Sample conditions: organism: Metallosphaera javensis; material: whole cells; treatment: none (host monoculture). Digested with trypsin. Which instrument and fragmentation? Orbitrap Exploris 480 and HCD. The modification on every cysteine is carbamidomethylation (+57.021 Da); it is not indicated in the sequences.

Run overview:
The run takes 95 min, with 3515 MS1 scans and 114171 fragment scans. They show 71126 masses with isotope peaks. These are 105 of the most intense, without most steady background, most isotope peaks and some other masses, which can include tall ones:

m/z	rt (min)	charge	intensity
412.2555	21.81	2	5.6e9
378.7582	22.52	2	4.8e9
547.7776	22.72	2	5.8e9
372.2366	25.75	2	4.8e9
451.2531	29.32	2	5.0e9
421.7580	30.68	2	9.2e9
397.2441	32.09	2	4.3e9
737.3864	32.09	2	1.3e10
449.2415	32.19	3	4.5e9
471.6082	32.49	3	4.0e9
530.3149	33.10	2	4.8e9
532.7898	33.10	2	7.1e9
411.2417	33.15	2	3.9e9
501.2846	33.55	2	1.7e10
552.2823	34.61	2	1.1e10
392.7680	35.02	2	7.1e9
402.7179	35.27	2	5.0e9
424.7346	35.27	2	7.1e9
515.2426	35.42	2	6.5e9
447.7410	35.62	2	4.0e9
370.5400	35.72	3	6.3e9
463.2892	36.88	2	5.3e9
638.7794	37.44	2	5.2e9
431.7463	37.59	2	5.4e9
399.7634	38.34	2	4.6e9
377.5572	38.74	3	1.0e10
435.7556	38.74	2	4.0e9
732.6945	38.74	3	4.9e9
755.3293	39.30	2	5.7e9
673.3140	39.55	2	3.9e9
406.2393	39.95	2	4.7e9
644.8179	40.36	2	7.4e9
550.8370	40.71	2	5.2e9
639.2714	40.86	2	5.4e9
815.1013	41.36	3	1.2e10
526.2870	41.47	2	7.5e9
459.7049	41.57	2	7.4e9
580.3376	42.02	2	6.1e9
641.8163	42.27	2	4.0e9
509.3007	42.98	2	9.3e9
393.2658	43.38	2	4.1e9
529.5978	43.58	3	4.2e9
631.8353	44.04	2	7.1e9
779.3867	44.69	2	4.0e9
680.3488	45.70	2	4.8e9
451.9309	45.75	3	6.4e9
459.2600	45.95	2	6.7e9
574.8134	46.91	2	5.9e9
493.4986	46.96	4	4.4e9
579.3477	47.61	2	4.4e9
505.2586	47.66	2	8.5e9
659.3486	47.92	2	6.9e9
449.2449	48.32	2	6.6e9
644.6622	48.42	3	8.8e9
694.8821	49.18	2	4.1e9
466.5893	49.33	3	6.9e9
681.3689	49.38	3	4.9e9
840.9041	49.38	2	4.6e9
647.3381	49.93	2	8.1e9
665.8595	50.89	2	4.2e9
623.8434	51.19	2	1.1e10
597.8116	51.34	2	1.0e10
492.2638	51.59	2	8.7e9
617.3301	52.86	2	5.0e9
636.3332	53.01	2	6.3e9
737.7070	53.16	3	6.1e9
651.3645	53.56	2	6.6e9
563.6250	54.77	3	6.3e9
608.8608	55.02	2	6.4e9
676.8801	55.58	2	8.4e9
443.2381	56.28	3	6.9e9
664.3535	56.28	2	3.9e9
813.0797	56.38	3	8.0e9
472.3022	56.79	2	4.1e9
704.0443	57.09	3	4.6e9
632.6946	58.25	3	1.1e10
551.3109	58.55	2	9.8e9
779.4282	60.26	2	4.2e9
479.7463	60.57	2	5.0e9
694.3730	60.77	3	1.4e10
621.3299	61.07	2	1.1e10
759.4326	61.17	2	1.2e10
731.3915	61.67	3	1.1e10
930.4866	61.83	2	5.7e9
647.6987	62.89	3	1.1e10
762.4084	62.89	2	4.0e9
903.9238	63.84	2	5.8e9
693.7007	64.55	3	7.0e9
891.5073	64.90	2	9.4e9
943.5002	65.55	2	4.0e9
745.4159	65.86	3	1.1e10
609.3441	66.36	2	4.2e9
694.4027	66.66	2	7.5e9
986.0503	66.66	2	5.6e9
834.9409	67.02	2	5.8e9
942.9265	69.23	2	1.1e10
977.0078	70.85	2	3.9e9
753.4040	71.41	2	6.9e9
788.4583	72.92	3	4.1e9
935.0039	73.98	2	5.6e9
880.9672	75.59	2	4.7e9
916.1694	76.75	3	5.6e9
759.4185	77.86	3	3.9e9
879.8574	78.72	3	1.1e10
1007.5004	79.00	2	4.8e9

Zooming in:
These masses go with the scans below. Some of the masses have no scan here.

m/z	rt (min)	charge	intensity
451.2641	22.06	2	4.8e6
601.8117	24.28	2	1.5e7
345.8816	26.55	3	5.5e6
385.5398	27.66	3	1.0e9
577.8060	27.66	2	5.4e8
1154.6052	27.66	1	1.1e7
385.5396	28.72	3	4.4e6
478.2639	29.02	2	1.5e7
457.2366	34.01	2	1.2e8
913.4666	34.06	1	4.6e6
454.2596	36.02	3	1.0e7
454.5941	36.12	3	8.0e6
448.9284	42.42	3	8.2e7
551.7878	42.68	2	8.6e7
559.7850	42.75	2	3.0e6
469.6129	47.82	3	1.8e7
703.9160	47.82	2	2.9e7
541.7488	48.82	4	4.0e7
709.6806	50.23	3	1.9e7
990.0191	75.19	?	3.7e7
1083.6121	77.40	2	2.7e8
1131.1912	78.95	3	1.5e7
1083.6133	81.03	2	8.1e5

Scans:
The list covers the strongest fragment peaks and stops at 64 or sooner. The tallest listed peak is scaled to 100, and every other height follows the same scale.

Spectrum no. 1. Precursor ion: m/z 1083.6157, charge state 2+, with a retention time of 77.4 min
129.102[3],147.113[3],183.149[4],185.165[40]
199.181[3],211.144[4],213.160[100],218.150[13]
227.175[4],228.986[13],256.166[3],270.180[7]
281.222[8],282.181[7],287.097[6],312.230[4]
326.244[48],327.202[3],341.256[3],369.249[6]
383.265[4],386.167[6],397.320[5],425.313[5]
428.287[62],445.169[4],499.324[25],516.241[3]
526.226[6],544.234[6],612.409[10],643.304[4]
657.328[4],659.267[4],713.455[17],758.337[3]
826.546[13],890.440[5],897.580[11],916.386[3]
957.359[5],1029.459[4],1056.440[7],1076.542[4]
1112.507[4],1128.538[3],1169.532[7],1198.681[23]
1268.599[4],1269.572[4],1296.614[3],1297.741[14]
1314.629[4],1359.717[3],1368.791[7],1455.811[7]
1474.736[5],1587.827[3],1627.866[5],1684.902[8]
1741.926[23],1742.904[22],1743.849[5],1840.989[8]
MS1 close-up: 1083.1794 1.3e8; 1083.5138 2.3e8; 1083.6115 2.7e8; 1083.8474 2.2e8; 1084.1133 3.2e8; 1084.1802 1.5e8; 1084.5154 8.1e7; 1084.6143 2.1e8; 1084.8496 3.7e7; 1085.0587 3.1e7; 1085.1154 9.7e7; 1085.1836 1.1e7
Peak labels:
| m/z | ion |
|---|---|
| 147.113 | y1 +K |
| 218.150 | y2 +A |
| 428.287 | y4 +PI |
| 499.324 | y5 +A |
| 612.409 | y6 +L |
| 713.455 | y7 +T |
| 826.546 | y8 +L |
| 897.580 | y9 +A |
| 1198.681 | y11 +DW |
| 1297.741 | y12 +V |
| 1368.791 | y13 +A |
| 1455.811 | y14 +S |
| 1627.866 | y16 +GD |
| 1684.902 | y17 +G |
| 1741.926 | y18 +G |
| 1840.989 | y19 +V |
| 213.160 | b2 +VL |
| 326.244 | b3 +I |
| 425.313 | b4 +V |
| 129.102 | y1-H2O |
| 185.165 | a2 |
| 397.320 | a4 |
| 183.149 | internal PI-CO |
| 199.181 | internal LI-CO |
| 211.144 | internal PI |
| 227.175 | internal LI |
| 270.180 | internal IVG |
| 282.181 | internal LAP |
| 287.097 | internal GGGD |
| 327.202 | internal IVGG |
| 383.265 | internal LIVG |
Rank 1: VLIVGGGDSAVDWALTLAPIAK
Confidence in the match: high
Probably co-isolated: DGSSHQVMDVLVGDETGSILMSVWDSNIQK, charge 3, m/z 1083.18; its peaks: y7 890.440, b10 1056.440, y9 1076.542, b11 1169.532, b12 1268.599

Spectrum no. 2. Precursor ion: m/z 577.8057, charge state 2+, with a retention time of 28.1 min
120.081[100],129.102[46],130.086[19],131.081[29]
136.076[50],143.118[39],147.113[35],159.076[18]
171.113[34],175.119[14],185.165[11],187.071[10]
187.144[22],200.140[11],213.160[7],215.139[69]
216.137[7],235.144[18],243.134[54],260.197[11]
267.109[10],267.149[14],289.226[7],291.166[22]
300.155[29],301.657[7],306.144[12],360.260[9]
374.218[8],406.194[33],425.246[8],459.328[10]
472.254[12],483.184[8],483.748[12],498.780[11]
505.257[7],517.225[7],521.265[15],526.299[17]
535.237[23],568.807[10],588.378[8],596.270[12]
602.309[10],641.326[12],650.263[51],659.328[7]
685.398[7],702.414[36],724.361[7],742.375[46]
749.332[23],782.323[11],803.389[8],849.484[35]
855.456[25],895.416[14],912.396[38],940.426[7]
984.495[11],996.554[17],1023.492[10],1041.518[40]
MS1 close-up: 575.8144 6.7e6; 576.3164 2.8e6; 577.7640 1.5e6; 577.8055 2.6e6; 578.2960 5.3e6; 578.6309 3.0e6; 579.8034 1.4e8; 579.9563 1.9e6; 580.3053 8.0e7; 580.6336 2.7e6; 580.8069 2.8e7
Peak labels:
| m/z | ion |
|---|---|
| 147.113 | y1 +K |
| 260.197 | y2 +L |
| 526.299 | y4 +HE |
| 641.326 | y5 +D |
| 742.375 | y6 +T |
| 855.456 | y7 +L |
| 984.495 | y8 +E |
| 1041.518 | y9 +G |
| 521.265 | y9++ |
| 171.113 | b2 +LG |
| 300.155 | b3 +E |
| 895.416 | b8 |
| 129.102 | y1-H2O |
| 130.086 | y1-NH3 |
| 724.361 | y6-H2O |
| 483.748 | y8-H2O++ |
| 143.118 | a2 |
| 568.807 | precursor-H2O++ |
| 483.184 | internal TDHE |
Rank 1: LGELTDHELK
Confidence in the match: high

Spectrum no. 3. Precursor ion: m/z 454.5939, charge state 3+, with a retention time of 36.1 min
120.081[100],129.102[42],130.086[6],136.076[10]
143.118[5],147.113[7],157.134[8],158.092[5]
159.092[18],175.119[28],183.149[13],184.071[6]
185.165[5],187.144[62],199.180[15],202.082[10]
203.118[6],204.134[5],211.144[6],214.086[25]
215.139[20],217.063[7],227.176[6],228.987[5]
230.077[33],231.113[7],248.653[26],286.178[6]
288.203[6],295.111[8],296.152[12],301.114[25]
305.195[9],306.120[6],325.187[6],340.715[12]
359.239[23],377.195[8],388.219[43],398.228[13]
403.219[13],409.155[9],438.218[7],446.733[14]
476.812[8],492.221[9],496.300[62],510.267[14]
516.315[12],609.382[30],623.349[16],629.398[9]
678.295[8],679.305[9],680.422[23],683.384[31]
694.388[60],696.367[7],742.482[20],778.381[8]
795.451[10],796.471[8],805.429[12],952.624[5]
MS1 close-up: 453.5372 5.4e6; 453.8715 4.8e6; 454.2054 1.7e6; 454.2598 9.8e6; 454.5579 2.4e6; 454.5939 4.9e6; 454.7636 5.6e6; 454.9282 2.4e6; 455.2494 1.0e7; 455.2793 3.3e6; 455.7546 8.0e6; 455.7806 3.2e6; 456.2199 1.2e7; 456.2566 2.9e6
Peak labels:
| m/z | ion |
|---|---|
| 147.113 | y1 +K |
| 204.134 | y2 +G |
| 388.219 | y4 +PS |
| 516.315 | y5 +K |
| 629.398 | y6 +L |
| 742.482 | y7 +L |
| 952.624 | y9 +PI |
| 476.812 | y9++ |
| 295.111 | b2 +FM[Oxidation] |
| 409.155 | b3 +N |
| 129.102 | y1-H2O |
| 130.086 | y1-NH3 |
| 231.113 | b2-CH4SO |
| 325.187 | internal NPI |
| 120.081 | Imm-F |
Rank 1: FM[Oxidation]NPILLKPSGK with an M+1 precursor
Confidence in the match: high

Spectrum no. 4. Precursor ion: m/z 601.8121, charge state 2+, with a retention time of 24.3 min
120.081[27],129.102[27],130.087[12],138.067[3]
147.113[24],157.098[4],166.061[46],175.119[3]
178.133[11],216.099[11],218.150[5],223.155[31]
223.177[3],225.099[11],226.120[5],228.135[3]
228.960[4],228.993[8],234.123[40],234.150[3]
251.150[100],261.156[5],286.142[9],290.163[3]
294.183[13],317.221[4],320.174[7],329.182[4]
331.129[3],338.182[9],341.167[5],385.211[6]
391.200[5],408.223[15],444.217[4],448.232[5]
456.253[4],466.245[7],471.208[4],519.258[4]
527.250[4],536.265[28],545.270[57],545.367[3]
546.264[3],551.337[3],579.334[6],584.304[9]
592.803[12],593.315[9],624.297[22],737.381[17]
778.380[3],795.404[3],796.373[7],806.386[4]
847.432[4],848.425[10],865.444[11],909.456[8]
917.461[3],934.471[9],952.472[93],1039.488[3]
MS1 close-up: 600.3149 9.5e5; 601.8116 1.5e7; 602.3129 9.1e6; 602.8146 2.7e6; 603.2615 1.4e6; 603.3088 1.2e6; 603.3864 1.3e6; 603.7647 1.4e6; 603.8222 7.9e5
Peak labels:
| m/z | ion |
|---|---|
| 147.113 | y1 +K |
| 294.183 | y2 +F |
| 408.223 | y3 +N |
| 624.297 | y5 +SE |
| 737.381 | y6 +L |
| 865.444 | y7 +Q |
| 952.472 | y8 +S |
| 545.270 | y9++ +H |
| 251.150 | b2 +LH |
| 338.182 | b3 +S |
| 466.245 | b4 +Q |
| 579.334 | b5 +L |
| 290.163 | b5++ |
| 795.404 | b7 +SE |
| 909.456 | b8 +N |
| 129.102 | y1-H2O |
| 130.087 | y1-NH3 |
| 391.200 | y3-NH3 |
| 519.258 | y4-H2O |
| 847.432 | y7-H2O |
| 848.425 | y7-NH3 |
| 934.471 | y8-H2O |
| 536.265 | y9-H2O++ |
| 320.174 | b3-H2O |
| 448.232 | b4-H2O |
| 778.380 | b7-NH3 |
| 1039.488 | b9-NH3 |
| 223.155 | a2 |
| 592.803 | precursor-H2O++ |
| 216.099 | internal SQ |
| 225.099 | internal HS |
| 329.182 | internal SQL |
| 120.081 | Imm-F |
Rank 1: LHSQLSENFK
Confidence in the match: high

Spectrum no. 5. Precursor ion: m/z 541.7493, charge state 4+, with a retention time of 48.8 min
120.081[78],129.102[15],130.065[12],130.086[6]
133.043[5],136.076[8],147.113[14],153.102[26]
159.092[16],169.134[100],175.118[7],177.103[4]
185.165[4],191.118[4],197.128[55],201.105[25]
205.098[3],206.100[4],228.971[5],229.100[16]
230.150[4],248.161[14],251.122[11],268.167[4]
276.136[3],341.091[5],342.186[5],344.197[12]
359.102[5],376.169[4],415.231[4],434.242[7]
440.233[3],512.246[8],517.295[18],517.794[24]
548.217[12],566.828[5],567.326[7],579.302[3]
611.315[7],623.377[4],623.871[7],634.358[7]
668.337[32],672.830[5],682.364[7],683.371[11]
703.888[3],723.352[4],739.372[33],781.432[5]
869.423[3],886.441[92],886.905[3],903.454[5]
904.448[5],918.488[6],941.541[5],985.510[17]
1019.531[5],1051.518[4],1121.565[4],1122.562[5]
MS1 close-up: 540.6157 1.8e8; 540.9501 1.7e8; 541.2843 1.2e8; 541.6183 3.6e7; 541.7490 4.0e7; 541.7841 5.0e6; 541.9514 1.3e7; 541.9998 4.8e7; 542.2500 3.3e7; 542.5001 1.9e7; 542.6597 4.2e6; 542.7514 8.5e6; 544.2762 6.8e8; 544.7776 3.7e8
Peak labels:
| m/z | ion |
|---|---|
| 147.113 | y1 +K |
| 248.161 | y2 +T |
| 434.242 | y3 +W |
| 634.358 | y5 +SL |
| 781.432 | y6 +F |
| 918.488 | y7 +H |
| 1019.531 | y8 +T |
| 672.830 | y11++ +GMH |
| 723.352 | y12++ +T |
| 229.100 | b2 +PM |
| 376.169 | b3 +F |
| 548.217 | b5 +GD |
| 129.102 | y1-H2O |
| 130.086 | y1-NH3 |
| 230.150 | y2-H2O |
| 201.105 | a2 |
| 120.081 | Imm-F |
| 159.092 | Imm-W |
Rank 1: PMFGDNGTGMHTHFSLWTK
Confidence in the match: high

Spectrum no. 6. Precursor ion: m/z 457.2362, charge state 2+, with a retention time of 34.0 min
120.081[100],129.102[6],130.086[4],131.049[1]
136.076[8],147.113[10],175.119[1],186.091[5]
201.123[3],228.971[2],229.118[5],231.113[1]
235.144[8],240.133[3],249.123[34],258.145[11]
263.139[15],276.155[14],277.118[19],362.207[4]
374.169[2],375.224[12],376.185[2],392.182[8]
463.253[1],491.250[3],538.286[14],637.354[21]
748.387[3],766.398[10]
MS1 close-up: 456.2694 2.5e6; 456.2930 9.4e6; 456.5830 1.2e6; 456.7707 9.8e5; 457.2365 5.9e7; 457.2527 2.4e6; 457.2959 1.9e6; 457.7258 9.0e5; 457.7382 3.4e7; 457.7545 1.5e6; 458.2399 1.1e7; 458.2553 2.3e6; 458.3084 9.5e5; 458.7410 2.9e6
Peak labels:
| m/z | ion |
|---|---|
| 147.113 | y1 +K |
| 276.155 | y2 +E |
| 375.224 | y3 +V |
| 538.286 | y4 +Y |
| 637.354 | y5 +V |
| 766.398 | y6 +E |
| 277.118 | b2 +FE |
| 376.185 | b3 +V |
| 129.102 | y1-H2O |
| 130.086 | y1-NH3 |
| 258.145 | y2-H2O |
| 748.387 | y6-H2O |
| 249.123 | a2 |
| 201.123 | internal EV-CO |
| 229.118 | internal EV |
| 235.144 | internal VY-CO |
| 263.139 | internal VY |
| 362.207 | internal VYV |
| 374.169 | internal EVY-H2O |
| 392.182 | internal EVY |
| 491.250 | internal EVYV |
| 120.081 | Imm-F |
| 136.076 | Imm-Y |
Rank 1: FEVYVEK
Confidence in the match: high

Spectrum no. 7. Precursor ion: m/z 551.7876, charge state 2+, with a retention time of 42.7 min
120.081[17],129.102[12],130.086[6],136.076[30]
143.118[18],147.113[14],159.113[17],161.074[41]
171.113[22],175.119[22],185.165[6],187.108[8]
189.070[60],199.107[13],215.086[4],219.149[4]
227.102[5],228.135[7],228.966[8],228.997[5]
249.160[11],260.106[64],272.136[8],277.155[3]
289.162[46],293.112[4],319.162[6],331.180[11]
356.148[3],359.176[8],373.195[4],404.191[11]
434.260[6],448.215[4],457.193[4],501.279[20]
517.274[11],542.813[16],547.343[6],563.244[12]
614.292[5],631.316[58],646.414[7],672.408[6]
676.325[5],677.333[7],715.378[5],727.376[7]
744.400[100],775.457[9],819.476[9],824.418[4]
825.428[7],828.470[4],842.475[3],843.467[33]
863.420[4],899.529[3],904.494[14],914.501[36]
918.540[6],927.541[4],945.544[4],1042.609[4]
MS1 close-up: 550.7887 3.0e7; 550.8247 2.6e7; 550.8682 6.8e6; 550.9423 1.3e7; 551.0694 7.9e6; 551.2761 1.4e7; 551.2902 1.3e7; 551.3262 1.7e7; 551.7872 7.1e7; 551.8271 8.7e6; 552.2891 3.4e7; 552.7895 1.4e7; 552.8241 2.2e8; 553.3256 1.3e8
Peak labels:
| m/z | ion |
|---|---|
| 175.119 | y1 +R |
| 289.162 | y2 +N |
| 404.191 | y3 +D |
| 517.274 | y4 +L |
| 631.316 | y5 +N |
| 744.400 | y6 +L |
| 843.467 | y7 +V |
| 914.501 | y8 +A |
| 189.070 | b2 +GM |
| 260.106 | b3 +A |
| 359.176 | b4 +V |
| 272.136 | y2-NH3 |
| 614.292 | y5-NH3 |
| 727.376 | y6-NH3 |
| 161.074 | a2 |
| 331.180 | a4 |
| 143.118 | internal AV-CO |
| 171.113 | internal AV |
| 228.135 | internal LN |
Rank 1: GMAVLNLDNR
Confidence in the match: high

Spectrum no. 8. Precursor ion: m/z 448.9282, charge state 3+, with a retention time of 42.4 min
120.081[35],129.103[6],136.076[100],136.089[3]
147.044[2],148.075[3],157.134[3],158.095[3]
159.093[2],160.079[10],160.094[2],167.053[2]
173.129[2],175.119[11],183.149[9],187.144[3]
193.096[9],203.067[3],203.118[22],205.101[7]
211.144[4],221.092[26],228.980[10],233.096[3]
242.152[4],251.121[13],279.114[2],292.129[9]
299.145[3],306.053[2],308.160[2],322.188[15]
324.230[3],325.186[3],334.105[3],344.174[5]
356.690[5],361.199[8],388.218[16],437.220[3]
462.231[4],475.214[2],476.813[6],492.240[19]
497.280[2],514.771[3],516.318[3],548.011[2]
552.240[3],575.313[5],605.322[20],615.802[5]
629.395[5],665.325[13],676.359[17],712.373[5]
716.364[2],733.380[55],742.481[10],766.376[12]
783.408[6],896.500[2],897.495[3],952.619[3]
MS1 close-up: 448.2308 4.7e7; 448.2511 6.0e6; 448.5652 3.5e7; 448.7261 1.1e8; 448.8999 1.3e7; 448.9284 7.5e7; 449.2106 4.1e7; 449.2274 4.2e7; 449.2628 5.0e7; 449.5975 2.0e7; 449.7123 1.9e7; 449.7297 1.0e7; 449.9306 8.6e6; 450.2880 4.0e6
Peak labels:
| m/z | ion |
|---|---|
| 388.218 | y4 |
| 516.318 | y5 +K |
| 629.395 | y6 +L |
| 742.481 | y7 +L |
| 952.619 | y9 +PI |
| 476.813 | y9++ |
| 279.114 | b2 +FM |
| 129.103 | y1-H2O |
| 251.121 | a2 |
| 120.081 | Imm-F |
Rank 1: FMNPILLKPSGK
Confidence in the match: high
Probably co-isolated: LSDMLAHLESAR, charge 3, m/z 448.23; its peaks: y1 175.119, y4 462.231, y5 575.313, y6 712.373, y7 783.408

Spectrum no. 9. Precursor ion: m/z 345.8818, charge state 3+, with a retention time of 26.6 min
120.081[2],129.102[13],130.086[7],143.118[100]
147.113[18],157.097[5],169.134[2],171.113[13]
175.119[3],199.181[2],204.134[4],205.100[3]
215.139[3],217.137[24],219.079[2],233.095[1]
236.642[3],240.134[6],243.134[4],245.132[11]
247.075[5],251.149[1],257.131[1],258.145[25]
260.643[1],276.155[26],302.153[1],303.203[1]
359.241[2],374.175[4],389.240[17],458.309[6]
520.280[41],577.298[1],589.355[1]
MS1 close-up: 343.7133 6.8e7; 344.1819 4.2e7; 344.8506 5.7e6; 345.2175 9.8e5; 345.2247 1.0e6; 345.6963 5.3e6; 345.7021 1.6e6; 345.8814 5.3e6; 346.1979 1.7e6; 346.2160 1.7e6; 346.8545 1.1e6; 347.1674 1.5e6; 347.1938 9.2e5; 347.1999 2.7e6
Peak labels:
| m/z | ion |
|---|---|
| 147.113 | y1 +K |
| 204.134 | y2 +G |
| 303.203 | y3 +V |
| 129.102 | y1-H2O |
| 130.086 | y1-NH3 |
| 199.181 | a2 |
Rank 1: ILHAGLGAVGK
Confidence in the match: fairly high

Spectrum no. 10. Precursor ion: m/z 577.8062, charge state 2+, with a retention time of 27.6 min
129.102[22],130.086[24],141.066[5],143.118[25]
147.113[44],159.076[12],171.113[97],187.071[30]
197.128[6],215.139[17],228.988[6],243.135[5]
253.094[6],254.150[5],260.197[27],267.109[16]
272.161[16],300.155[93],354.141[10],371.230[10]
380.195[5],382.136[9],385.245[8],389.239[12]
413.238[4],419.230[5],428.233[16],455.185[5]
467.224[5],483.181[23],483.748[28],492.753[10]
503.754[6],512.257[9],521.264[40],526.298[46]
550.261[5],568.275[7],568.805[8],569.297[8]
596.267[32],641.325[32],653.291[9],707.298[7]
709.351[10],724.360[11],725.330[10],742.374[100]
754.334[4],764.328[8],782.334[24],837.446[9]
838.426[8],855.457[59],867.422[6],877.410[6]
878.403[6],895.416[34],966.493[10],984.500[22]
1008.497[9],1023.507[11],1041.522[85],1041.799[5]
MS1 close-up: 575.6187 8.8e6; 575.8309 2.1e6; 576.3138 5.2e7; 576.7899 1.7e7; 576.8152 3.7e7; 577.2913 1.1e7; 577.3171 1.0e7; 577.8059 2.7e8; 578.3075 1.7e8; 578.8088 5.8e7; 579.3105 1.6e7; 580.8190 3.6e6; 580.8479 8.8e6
The same precursor as scan 2 and at about the same time. Recurring here: scan 2's y2, y4, y5, y6, y7, y8, y9 and y9++.
Peak labels:
| m/z | ion |
|---|---|
| 147.113 | y1 +K |
| 260.197 | y2 +L |
| 389.239 | y3 +E |
| 526.298 | y4 +H |
| 641.325 | y5 +D |
| 742.374 | y6 +T |
| 855.457 | y7 +L |
| 428.233 | y7++ |
| 984.500 | y8 +E |
| 492.753 | y8++ |
| 1041.522 | y9 +G |
| 521.264 | y9++ |
| 171.113 | b2 +LG |
| 300.155 | b3 +E |
| 413.238 | b4 +L |
| 895.416 | b8 |
| 1008.497 | b9 +L |
| 129.102 | y1-H2O |
| 130.086 | y1-NH3 |
| 371.230 | y3-H2O |
| 724.360 | y6-H2O |
| 837.446 | y7-H2O |
| 838.426 | y7-NH3 |
| 419.230 | y7-H2O++ |
| 966.493 | y8-H2O |
| 483.748 | y8-H2O++ |
| 1023.507 | y9-H2O |
| 512.257 | y9-H2O++ |
| 877.410 | b8-H2O |
| 143.118 | a2 |
| 272.161 | a3 |
| 385.245 | a4 |
| 867.422 | a8 |
| 568.805 | precursor-H2O++ |
| 569.297 | precursor-NH3++ |
| 159.076 | internal GE-CO |
| 187.071 | internal GE |
| 197.128 | internal LT-H2O |
| 215.139 | internal LT |
| 243.135 | internal EL |
| 253.094 | internal DH |
| 267.109 | internal HE |
| 354.141 | internal TDH |
| 380.195 | internal HEL |
| 382.136 | internal DHE |
| 467.224 | internal LTDH |
| 483.181 | internal TDHE |
Rank 1: LGELTDHELK
Confidence in the match: high

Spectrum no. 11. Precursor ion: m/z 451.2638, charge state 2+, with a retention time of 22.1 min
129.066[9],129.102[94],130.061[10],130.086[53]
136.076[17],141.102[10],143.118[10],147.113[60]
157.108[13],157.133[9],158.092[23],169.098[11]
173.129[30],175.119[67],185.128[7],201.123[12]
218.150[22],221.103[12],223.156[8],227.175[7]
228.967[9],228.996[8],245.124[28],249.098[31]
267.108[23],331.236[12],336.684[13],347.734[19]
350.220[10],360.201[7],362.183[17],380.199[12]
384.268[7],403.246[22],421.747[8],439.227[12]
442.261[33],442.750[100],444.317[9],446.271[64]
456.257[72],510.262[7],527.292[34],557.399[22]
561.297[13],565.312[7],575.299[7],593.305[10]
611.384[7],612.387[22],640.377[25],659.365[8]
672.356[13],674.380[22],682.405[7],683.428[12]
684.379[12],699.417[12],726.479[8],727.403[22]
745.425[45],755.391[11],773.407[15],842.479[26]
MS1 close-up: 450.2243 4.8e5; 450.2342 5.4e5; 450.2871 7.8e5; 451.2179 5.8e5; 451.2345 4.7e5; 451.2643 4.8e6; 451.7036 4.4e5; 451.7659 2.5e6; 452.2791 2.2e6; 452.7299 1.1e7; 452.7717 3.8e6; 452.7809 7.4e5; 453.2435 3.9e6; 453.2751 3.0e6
Peak labels:
| m/z | ion |
|---|---|
| 175.119 | y1 +R |
| 446.271 | y4 +ALS |
| 561.297 | y5 +D |
| 674.380 | y6 +L |
| 745.425 | y7 +A |
| 456.257 | b4 |
| 527.292 | b5 +A |
| 640.377 | b6 +L |
| 727.403 | b7 +S |
| 157.108 | y1-H2O |
| 158.092 | y1-NH3 |
| 245.124 | y2-NH3 |
| 439.227 | b4-NH3 |
| 510.262 | b5-NH3 |
| 699.417 | a7 |
| 442.261 | precursor-H2O++ |
| 442.750 | precursor-NH3++ |
| 157.133 | internal AL-CO |
| 173.129 | internal LS-CO |
| 185.128 | internal AL |
| 201.123 | internal LS |
Rank 1: RALDALSR
Confidence in the match: high

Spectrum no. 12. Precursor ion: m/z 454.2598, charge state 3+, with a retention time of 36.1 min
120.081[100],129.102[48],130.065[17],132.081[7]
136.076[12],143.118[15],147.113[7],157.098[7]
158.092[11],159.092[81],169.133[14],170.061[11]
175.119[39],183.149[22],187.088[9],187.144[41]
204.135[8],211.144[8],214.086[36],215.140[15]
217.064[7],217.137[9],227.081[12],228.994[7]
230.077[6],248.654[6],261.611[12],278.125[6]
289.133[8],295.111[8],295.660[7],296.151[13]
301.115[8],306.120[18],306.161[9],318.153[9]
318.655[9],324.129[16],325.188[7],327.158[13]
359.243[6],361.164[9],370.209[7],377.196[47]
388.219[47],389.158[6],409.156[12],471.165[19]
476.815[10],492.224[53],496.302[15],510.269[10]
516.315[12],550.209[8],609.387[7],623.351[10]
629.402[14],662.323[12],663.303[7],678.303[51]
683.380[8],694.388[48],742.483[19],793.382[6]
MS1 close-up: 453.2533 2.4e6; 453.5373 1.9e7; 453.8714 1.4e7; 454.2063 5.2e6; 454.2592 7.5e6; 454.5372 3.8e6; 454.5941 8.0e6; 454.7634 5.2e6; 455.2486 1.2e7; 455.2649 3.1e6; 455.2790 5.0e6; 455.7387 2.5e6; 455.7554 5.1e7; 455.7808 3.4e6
Compared with scan 8, this peptide measures about 15.99 Da heavier. The peaks in common include scan 8's y4, y5, y6, y7 and y9++. Shifted by that mass: that scan's b2 to 295.111.
Peak labels:
| m/z | ion |
|---|---|
| 147.113 | y1 +K |
| 204.135 | y2 +G |
| 388.219 | y4 +PS |
| 516.315 | y5 +K |
| 629.402 | y6 +L |
| 742.483 | y7 +L |
| 476.815 | y9++ +PI |
| 295.111 | b2 +FM[Oxidation] |
| 409.156 | b3 +N |
| 129.102 | y1-H2O |
| 370.209 | y4-H2O |
| 325.188 | internal NPI |
| 120.081 | Imm-F |
Rank 1: FM[Oxidation]NPILLKPSGK
Confidence in the match: high

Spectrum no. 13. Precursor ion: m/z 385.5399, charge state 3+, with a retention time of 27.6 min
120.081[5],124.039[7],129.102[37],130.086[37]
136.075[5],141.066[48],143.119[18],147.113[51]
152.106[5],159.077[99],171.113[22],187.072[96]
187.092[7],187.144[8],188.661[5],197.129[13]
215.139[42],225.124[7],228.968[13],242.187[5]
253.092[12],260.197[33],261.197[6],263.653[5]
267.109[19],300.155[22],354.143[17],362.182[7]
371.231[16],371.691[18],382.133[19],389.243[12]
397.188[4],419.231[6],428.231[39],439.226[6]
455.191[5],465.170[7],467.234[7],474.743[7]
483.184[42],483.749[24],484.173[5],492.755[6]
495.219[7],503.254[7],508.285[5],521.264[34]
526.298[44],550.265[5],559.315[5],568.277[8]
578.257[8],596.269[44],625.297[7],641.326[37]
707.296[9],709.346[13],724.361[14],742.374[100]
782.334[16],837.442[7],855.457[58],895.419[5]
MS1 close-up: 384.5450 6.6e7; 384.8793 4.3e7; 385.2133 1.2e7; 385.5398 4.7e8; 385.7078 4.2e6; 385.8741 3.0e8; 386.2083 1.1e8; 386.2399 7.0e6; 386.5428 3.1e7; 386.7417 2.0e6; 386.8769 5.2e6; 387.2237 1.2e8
The same neutral mass as scan 10, in a different charge state and at about the same time. Recurring here: scan 10's y3, y4, y5, y6, y7, y7++, y8++ and y9++.
Peak labels:
| m/z | ion |
|---|---|
| 147.113 | y1 +K |
| 260.197 | y2 +L |
| 389.243 | y3 +E |
| 526.298 | y4 +H |
| 263.653 | y4++ |
| 641.326 | y5 +D |
| 742.374 | y6 +T |
| 371.691 | y6++ |
| 855.457 | y7 +L |
| 428.231 | y7++ |
| 492.755 | y8++ +E |
| 521.264 | y9++ +G |
| 171.113 | b2 +LG |
| 300.155 | b3 +E |
| 895.419 | b8 |
| 129.102 | y1-H2O |
| 130.086 | y1-NH3 |
| 242.187 | y2-H2O |
| 371.231 | y3-H2O |
| 508.285 | y4-H2O |
| 724.361 | y6-H2O |
| 837.442 | y7-H2O |
| 419.231 | y7-H2O++ |
| 483.749 | y8-H2O++ |
| 143.119 | a2 |
| 159.077 | internal GE-CO |
| 187.072 | internal GE |
| 187.144 | internal LT-CO |
| 197.129 | internal LT-H2O |
| 215.139 | internal LT |
| 253.092 | internal DH |
| 267.109 | internal HE |
| 354.143 | internal TDH |
| 382.133 | internal DHE |
| 483.184 | internal TDHE |
| 495.219 | internal DHEL |
Rank 1: LGELTDHELK
Confidence in the match: high

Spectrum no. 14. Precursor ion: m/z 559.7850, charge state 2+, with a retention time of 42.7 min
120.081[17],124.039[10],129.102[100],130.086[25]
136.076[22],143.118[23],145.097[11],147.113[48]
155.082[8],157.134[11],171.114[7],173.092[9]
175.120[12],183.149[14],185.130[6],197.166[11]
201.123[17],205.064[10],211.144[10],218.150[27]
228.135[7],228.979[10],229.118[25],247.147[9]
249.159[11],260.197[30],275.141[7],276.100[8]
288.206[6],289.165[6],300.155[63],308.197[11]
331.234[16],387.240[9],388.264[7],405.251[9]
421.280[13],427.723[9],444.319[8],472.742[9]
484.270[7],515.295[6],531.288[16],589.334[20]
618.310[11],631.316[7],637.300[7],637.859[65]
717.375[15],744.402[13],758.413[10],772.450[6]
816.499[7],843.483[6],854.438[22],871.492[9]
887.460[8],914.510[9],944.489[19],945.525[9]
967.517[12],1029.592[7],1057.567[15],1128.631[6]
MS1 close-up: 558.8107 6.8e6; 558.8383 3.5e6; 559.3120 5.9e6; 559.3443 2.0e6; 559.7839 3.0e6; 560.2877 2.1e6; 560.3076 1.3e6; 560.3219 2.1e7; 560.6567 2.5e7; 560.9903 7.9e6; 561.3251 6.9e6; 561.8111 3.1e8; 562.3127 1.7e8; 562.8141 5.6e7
Against scan 7, the neutral mass is about 15.99 Da heavier. Shared peaks include scan 7's y1, y2, y5, y6, y7 and y8. Shifted by that mass: scan 7's b2 to 205.064, b3 to 276.100.
Peak labels:
| m/z | ion |
|---|---|
| 175.120 | y1 +R |
| 289.165 | y2 +N |
| 631.316 | y5 +NLD |
| 744.402 | y6 +L |
| 843.483 | y7 +V |
| 914.510 | y8 +A |
| 205.064 | b2 +GM[Oxidation] |
| 276.100 | b3 +A |
Rank 1: GM[Oxidation]AVLNLDNR
Confidence in the match: fairly high

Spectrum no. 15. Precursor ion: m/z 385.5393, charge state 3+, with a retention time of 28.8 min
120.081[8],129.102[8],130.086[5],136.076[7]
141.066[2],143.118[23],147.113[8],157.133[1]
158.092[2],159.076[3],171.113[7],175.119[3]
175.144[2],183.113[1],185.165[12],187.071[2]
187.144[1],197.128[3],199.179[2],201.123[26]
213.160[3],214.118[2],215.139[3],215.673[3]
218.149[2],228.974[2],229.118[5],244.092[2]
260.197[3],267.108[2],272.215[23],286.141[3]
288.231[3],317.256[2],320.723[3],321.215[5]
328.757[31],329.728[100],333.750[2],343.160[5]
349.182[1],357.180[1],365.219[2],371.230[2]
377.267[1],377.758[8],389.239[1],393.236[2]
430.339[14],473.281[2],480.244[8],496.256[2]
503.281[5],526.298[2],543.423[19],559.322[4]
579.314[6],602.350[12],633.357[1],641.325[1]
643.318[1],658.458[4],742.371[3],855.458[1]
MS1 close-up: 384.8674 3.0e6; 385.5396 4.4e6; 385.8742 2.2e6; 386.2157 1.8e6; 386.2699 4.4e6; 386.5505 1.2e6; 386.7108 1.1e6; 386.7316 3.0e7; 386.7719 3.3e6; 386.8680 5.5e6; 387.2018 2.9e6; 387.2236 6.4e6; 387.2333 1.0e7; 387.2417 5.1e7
The same neutral mass as scan 2, at another charge. The peaks in common include that scan's b2, y1, y2, y4, y5, y6 and y7.
Peak labels:
| m/z | ion |
|---|---|
| 147.113 | y1 +K |
| 260.197 | y2 +L |
| 389.239 | y3 +E |
| 526.298 | y4 +H |
| 641.325 | y5 +D |
| 742.371 | y6 +T |
| 855.458 | y7 +L |
| 171.113 | b2 +LG |
| 129.102 | y1-H2O |
| 130.086 | y1-NH3 |
| 371.230 | y3-H2O |
| 143.118 | a2 |
Rank 1: LGELTDHELK
Confidence in the match: fairly high

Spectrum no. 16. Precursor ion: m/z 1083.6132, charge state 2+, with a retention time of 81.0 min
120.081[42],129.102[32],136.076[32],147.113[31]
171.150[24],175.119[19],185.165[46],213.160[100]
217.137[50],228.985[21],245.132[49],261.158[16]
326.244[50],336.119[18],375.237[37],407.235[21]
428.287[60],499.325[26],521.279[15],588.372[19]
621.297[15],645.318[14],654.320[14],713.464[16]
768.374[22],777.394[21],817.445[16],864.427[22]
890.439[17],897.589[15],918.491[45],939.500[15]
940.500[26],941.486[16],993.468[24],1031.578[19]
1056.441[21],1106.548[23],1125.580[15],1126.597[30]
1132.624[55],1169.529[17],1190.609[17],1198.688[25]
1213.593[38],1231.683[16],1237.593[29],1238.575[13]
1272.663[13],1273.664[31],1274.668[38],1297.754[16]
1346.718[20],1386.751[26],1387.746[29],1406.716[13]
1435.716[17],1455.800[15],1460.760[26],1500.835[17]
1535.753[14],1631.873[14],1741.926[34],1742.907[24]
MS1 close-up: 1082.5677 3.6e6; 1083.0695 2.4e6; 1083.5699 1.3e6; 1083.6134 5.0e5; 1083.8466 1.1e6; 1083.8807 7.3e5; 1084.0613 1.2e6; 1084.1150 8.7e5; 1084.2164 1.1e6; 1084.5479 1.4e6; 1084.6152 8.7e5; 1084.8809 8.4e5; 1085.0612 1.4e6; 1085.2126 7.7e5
The same precursor as scan 1, but 4 min later. Recurring here: that scan's y1, y4, y5, y7, y9, y11, y12 and y18.
Peak labels:
| m/z | ion |
|---|---|
| 147.113 | y1 +K |
| 428.287 | y4 +PIA |
| 499.325 | y5 +A |
| 713.464 | y7 +TL |
| 897.589 | y9 +AL |
| 1198.688 | y11 +DW |
| 1297.754 | y12 +V |
| 1741.926 | y18 |
| 213.160 | b2 +VL |
| 326.244 | b3 +I |
| 129.102 | y1-H2O |
| 185.165 | a2 |
Rank 1: VLIVGGGDSAVDWALTLAPIAK
Confidence in the match: high
Probably co-isolated: MLIDSFNDVTITNDGATIVK, charge 2, m/z 1084.05; its peaks: b2 245.132, y6 588.372, y8 817.445, y9 918.491, y10 1031.578, y11 1132.624, y13 1346.718, y14 1460.760

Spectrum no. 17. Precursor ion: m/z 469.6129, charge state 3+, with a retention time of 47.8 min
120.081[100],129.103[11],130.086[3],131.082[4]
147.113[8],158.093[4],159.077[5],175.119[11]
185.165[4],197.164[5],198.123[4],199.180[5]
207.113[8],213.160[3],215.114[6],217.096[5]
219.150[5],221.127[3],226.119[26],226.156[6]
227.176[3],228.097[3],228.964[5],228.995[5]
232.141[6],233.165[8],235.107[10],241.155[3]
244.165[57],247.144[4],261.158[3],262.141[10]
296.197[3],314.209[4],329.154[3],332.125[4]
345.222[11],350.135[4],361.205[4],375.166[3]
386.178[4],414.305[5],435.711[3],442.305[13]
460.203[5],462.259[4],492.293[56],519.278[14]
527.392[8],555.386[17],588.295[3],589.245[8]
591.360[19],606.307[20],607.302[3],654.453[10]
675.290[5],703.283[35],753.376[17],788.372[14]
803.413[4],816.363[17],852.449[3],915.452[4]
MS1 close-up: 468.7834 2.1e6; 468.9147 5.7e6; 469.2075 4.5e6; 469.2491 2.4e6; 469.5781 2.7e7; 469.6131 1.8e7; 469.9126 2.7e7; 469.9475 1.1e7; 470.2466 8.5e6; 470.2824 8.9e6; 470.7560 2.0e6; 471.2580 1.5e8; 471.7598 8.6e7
Peak labels:
| m/z | ion |
|---|---|
| 147.113 | y1 +K |
| 262.141 | y2 +D |
| 361.205 | y3 +V |
| 462.259 | y4 +T |
| 519.278 | y5 +G |
| 606.307 | y6 +S |
| 753.376 | y7 +F |
| 852.449 | y8 +V |
| 442.305 | b4 |
| 555.386 | b5 +I |
| 654.453 | b6 +V |
| 129.103 | y1-H2O |
| 130.086 | y1-NH3 |
| 588.295 | y6-H2O |
| 414.305 | a4 |
| 527.392 | a5 |
| 296.197 | internal LSI-H2O |
| 314.209 | internal LSI |
| 120.081 | Imm-F |
Rank 1: KLSIIVFSGTVDK
Confidence in the match: high
Probably co-isolated: GRDMENLVFLGR, charge 3, m/z 469.58; its peaks: y1 175.119, y2 232.141, b3 329.154, y3 345.222, y4 492.293, y5 591.360, b6 703.283, b7 816.363

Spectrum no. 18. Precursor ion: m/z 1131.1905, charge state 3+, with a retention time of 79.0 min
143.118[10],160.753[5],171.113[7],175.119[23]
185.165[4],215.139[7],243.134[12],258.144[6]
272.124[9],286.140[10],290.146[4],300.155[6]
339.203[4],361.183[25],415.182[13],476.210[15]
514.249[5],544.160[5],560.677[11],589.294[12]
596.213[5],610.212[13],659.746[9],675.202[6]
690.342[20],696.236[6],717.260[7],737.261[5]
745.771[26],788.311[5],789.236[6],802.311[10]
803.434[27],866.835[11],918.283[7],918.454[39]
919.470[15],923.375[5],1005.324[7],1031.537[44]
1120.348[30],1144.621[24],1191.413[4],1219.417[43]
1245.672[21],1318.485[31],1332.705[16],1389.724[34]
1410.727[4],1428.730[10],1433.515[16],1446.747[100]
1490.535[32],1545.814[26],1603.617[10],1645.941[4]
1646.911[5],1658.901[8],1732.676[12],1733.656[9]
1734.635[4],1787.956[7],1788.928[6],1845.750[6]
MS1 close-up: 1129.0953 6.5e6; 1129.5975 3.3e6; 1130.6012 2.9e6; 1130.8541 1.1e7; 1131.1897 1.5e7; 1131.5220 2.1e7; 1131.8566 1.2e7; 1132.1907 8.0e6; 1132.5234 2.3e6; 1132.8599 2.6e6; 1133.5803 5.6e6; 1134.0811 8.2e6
Peak labels:
| m/z | ion |
|---|---|
| 175.119 | y1 +R |
| 290.146 | y2 +D |
| 361.183 | y3 +A |
| 476.210 | y4 +D |
| 589.294 | y5 +L |
| 690.342 | y6 +T |
| 918.454 | y8 +DL |
| 1031.537 | y9 +I |
| 1144.621 | y10 +L |
| 1245.672 | y11 +T |
| 1332.705 | y12 +S |
| 1389.724 | y13 +G |
| 1446.747 | y14 +G |
| 1545.814 | y15 +V |
| 1658.901 | y16 +L |
| 544.160 | b4 |
| 675.202 | b5 +M |
| 918.283 | b7 +NE |
| 1005.324 | b8 +S |
| 1120.348 | b9 +D |
| 560.677 | b9++ |
| 1219.417 | b10 +V |
| 610.212 | b10++ |
| 1318.485 | b11 +V |
| 659.746 | b11++ |
| 1433.515 | b12 +D |
| 717.260 | b12++ |
| 1490.535 | b13 +G |
| 745.771 | b13++ |
| 1603.617 | b14 +I |
| 802.311 | b14++ |
| 1732.676 | b15 +E |
| 866.835 | b15++ |
| 1845.750 | b16 +L |
| 923.375 | b16++ |
| 1428.730 | y14-H2O |
| 737.261 | b13-NH3++ |
| 143.118 | internal GI-CO |
| 171.113 | internal GI |
| 215.139 | internal TL |
| 243.134 | internal IE |
| 272.124 | internal VDG |
| 286.140 | internal DGI |
| 300.155 | internal GIE |
| 415.182 | internal DGIE |
Rank 1: DMCHMNESDVVDGIELVGGSTLIDLTLDADR with an M+1 precursor
Confidence in the match: high

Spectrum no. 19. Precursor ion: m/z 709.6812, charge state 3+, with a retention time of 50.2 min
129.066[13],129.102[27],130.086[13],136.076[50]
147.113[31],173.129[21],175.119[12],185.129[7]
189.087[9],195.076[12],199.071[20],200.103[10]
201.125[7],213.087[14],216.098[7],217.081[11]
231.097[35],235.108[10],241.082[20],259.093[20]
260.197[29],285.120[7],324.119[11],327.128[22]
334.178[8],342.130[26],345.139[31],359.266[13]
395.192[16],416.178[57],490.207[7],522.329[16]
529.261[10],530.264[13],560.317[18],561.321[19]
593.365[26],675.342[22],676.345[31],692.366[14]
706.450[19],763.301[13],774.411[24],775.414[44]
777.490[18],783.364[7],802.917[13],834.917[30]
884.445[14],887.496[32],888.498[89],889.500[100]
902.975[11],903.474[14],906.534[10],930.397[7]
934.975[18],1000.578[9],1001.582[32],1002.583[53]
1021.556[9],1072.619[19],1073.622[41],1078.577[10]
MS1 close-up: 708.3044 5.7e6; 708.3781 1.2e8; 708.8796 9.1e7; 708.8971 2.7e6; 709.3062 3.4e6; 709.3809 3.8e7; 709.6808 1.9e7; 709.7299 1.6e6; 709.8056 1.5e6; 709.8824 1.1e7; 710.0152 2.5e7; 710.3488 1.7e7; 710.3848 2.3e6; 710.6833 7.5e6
Peak labels:
| m/z | ion |
|---|---|
| 147.113 | y1 +K |
| 260.197 | y2 +L |
| 359.266 | y3 +V |
| 522.329 | y4 +Y |
| 593.365 | y5 +A |
| 706.450 | y6 +L |
| 777.490 | y7 +A |
| 906.534 | y8 +E |
| 1021.556 | y9 +D |
| 1078.577 | y10 +G |
| 834.917 | y15++ |
| 884.445 | y16++ +V |
| 934.975 | y17++ +T |
| 259.093 | b2 +EE |
| 129.102 | y1-H2O |
| 130.086 | y1-NH3 |
| 889.500 | y8-NH3 |
| 802.917 | y15-CH4SO++ |
| 902.975 | y17-CH4SO++ |
| 241.082 | b2-H2O |
| 342.130 | b3-H2O |
| 783.364 | b7-H2O |
| 930.397 | b8-H2O |
| 231.097 | a2 |
| 334.178 | internal AYV |
| 490.207 | internal GREM[Oxidation] |
| 136.076 | Imm-Y |
| 903.474 | y17-CH4SO++ iso1 |
Rank 1: EETVGREM[Oxidation]TGDEALAYVLK
Confidence in the match: high

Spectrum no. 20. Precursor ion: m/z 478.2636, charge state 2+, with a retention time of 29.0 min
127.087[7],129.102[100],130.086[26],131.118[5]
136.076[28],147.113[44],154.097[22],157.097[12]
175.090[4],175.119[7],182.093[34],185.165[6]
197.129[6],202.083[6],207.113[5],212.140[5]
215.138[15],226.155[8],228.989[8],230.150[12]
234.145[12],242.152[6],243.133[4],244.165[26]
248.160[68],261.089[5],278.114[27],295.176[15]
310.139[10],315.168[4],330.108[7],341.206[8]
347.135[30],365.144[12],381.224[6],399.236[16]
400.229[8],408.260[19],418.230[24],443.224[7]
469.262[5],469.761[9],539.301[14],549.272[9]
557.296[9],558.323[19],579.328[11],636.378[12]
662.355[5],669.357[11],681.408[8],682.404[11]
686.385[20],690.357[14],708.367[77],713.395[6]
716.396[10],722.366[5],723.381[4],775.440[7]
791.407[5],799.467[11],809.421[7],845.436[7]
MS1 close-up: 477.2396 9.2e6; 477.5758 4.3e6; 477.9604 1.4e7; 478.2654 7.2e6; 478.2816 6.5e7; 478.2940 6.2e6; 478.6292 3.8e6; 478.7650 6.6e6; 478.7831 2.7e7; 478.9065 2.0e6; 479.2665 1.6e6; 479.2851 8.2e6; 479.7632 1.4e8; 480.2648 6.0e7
Peak labels:
| m/z | ion |
|---|---|
| 147.113 | y1 +K |
| 248.160 | y2 +T |
| 557.296 | y5 +PPD |
| 713.395 | y6 +R |
| 243.133 | b2 +EI |
| 399.236 | b3 +R |
| 708.367 | b6 +PPD |
| 809.421 | b7 +T |
| 129.102 | y1-H2O |
| 130.086 | y1-NH3 |
| 230.150 | y2-H2O |
| 381.224 | b3-H2O |
| 690.357 | b6-H2O |
| 791.407 | b7-H2O |
| 215.138 | a2 |
| 469.262 | precursor-H2O++ |
| 310.139 | internal PPD |
Rank 1: EIRPPDTK
Confidence in the match: fairly high

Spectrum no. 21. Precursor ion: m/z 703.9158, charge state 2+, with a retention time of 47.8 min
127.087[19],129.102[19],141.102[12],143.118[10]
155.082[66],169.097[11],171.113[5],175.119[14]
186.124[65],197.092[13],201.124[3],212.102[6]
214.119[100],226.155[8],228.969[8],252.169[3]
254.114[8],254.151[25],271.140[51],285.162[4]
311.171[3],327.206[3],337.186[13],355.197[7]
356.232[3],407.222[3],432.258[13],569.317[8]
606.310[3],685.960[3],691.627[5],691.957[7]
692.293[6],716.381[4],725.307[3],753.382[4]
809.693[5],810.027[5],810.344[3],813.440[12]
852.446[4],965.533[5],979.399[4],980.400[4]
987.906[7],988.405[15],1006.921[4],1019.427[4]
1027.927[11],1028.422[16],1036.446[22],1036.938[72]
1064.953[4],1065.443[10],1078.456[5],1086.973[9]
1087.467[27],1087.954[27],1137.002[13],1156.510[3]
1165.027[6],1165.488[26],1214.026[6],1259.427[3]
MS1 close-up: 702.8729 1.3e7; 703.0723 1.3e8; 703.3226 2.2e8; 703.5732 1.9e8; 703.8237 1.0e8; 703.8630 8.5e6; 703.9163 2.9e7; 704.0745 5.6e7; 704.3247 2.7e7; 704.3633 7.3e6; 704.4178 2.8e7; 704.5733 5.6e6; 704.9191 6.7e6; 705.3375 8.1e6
The same neutral mass as scan 17, at another charge and at about the same time. Recurring here: scan 17's y6, y7 and y8.
Peak labels:
| m/z | ion |
|---|---|
| 606.310 | y6 |
| 753.382 | y7 +F |
| 852.446 | y8 +V |
| 965.533 | y9 +I |
| 129.102 | y1-H2O |
Rank 1: KLSIIVFSGTVDK
Confidence in the match: fairly high

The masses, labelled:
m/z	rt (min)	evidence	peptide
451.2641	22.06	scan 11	RALDALSR
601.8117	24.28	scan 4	LHSQLSENFK
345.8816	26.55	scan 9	ILHAGLGAVGK
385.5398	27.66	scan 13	LGELTDHELK
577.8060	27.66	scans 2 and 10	LGELTDHELK
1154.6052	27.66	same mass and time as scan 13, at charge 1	LGELTDHELK
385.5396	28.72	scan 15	LGELTDHELK
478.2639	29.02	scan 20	EIRPPDTK
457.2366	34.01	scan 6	FEVYVEK
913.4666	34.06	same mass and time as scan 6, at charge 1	FEVYVEK
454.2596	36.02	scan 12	FM[Oxidation]NPILLKPSGK
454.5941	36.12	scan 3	FM[Oxidation]NPILLKPSGK with an M+1 precursor
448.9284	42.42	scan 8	FMNPILLKPSGK
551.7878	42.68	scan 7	GMAVLNLDNR
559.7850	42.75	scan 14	GM[Oxidation]AVLNLDNR
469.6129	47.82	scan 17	KLSIIVFSGTVDK
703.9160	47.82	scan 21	KLSIIVFSGTVDK
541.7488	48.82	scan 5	PMFGDNGTGMHTHFSLWTK
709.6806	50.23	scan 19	EETVGREM[Oxidation]TGDEALAYVLK
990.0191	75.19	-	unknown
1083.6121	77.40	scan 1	VLIVGGGDSAVDWALTLAPIAK
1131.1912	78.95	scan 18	DMCHMNESDVVDGIELVGGSTLIDLTLDADR with an M+1 precursor
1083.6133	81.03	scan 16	VLIVGGGDSAVDWALTLAPIAK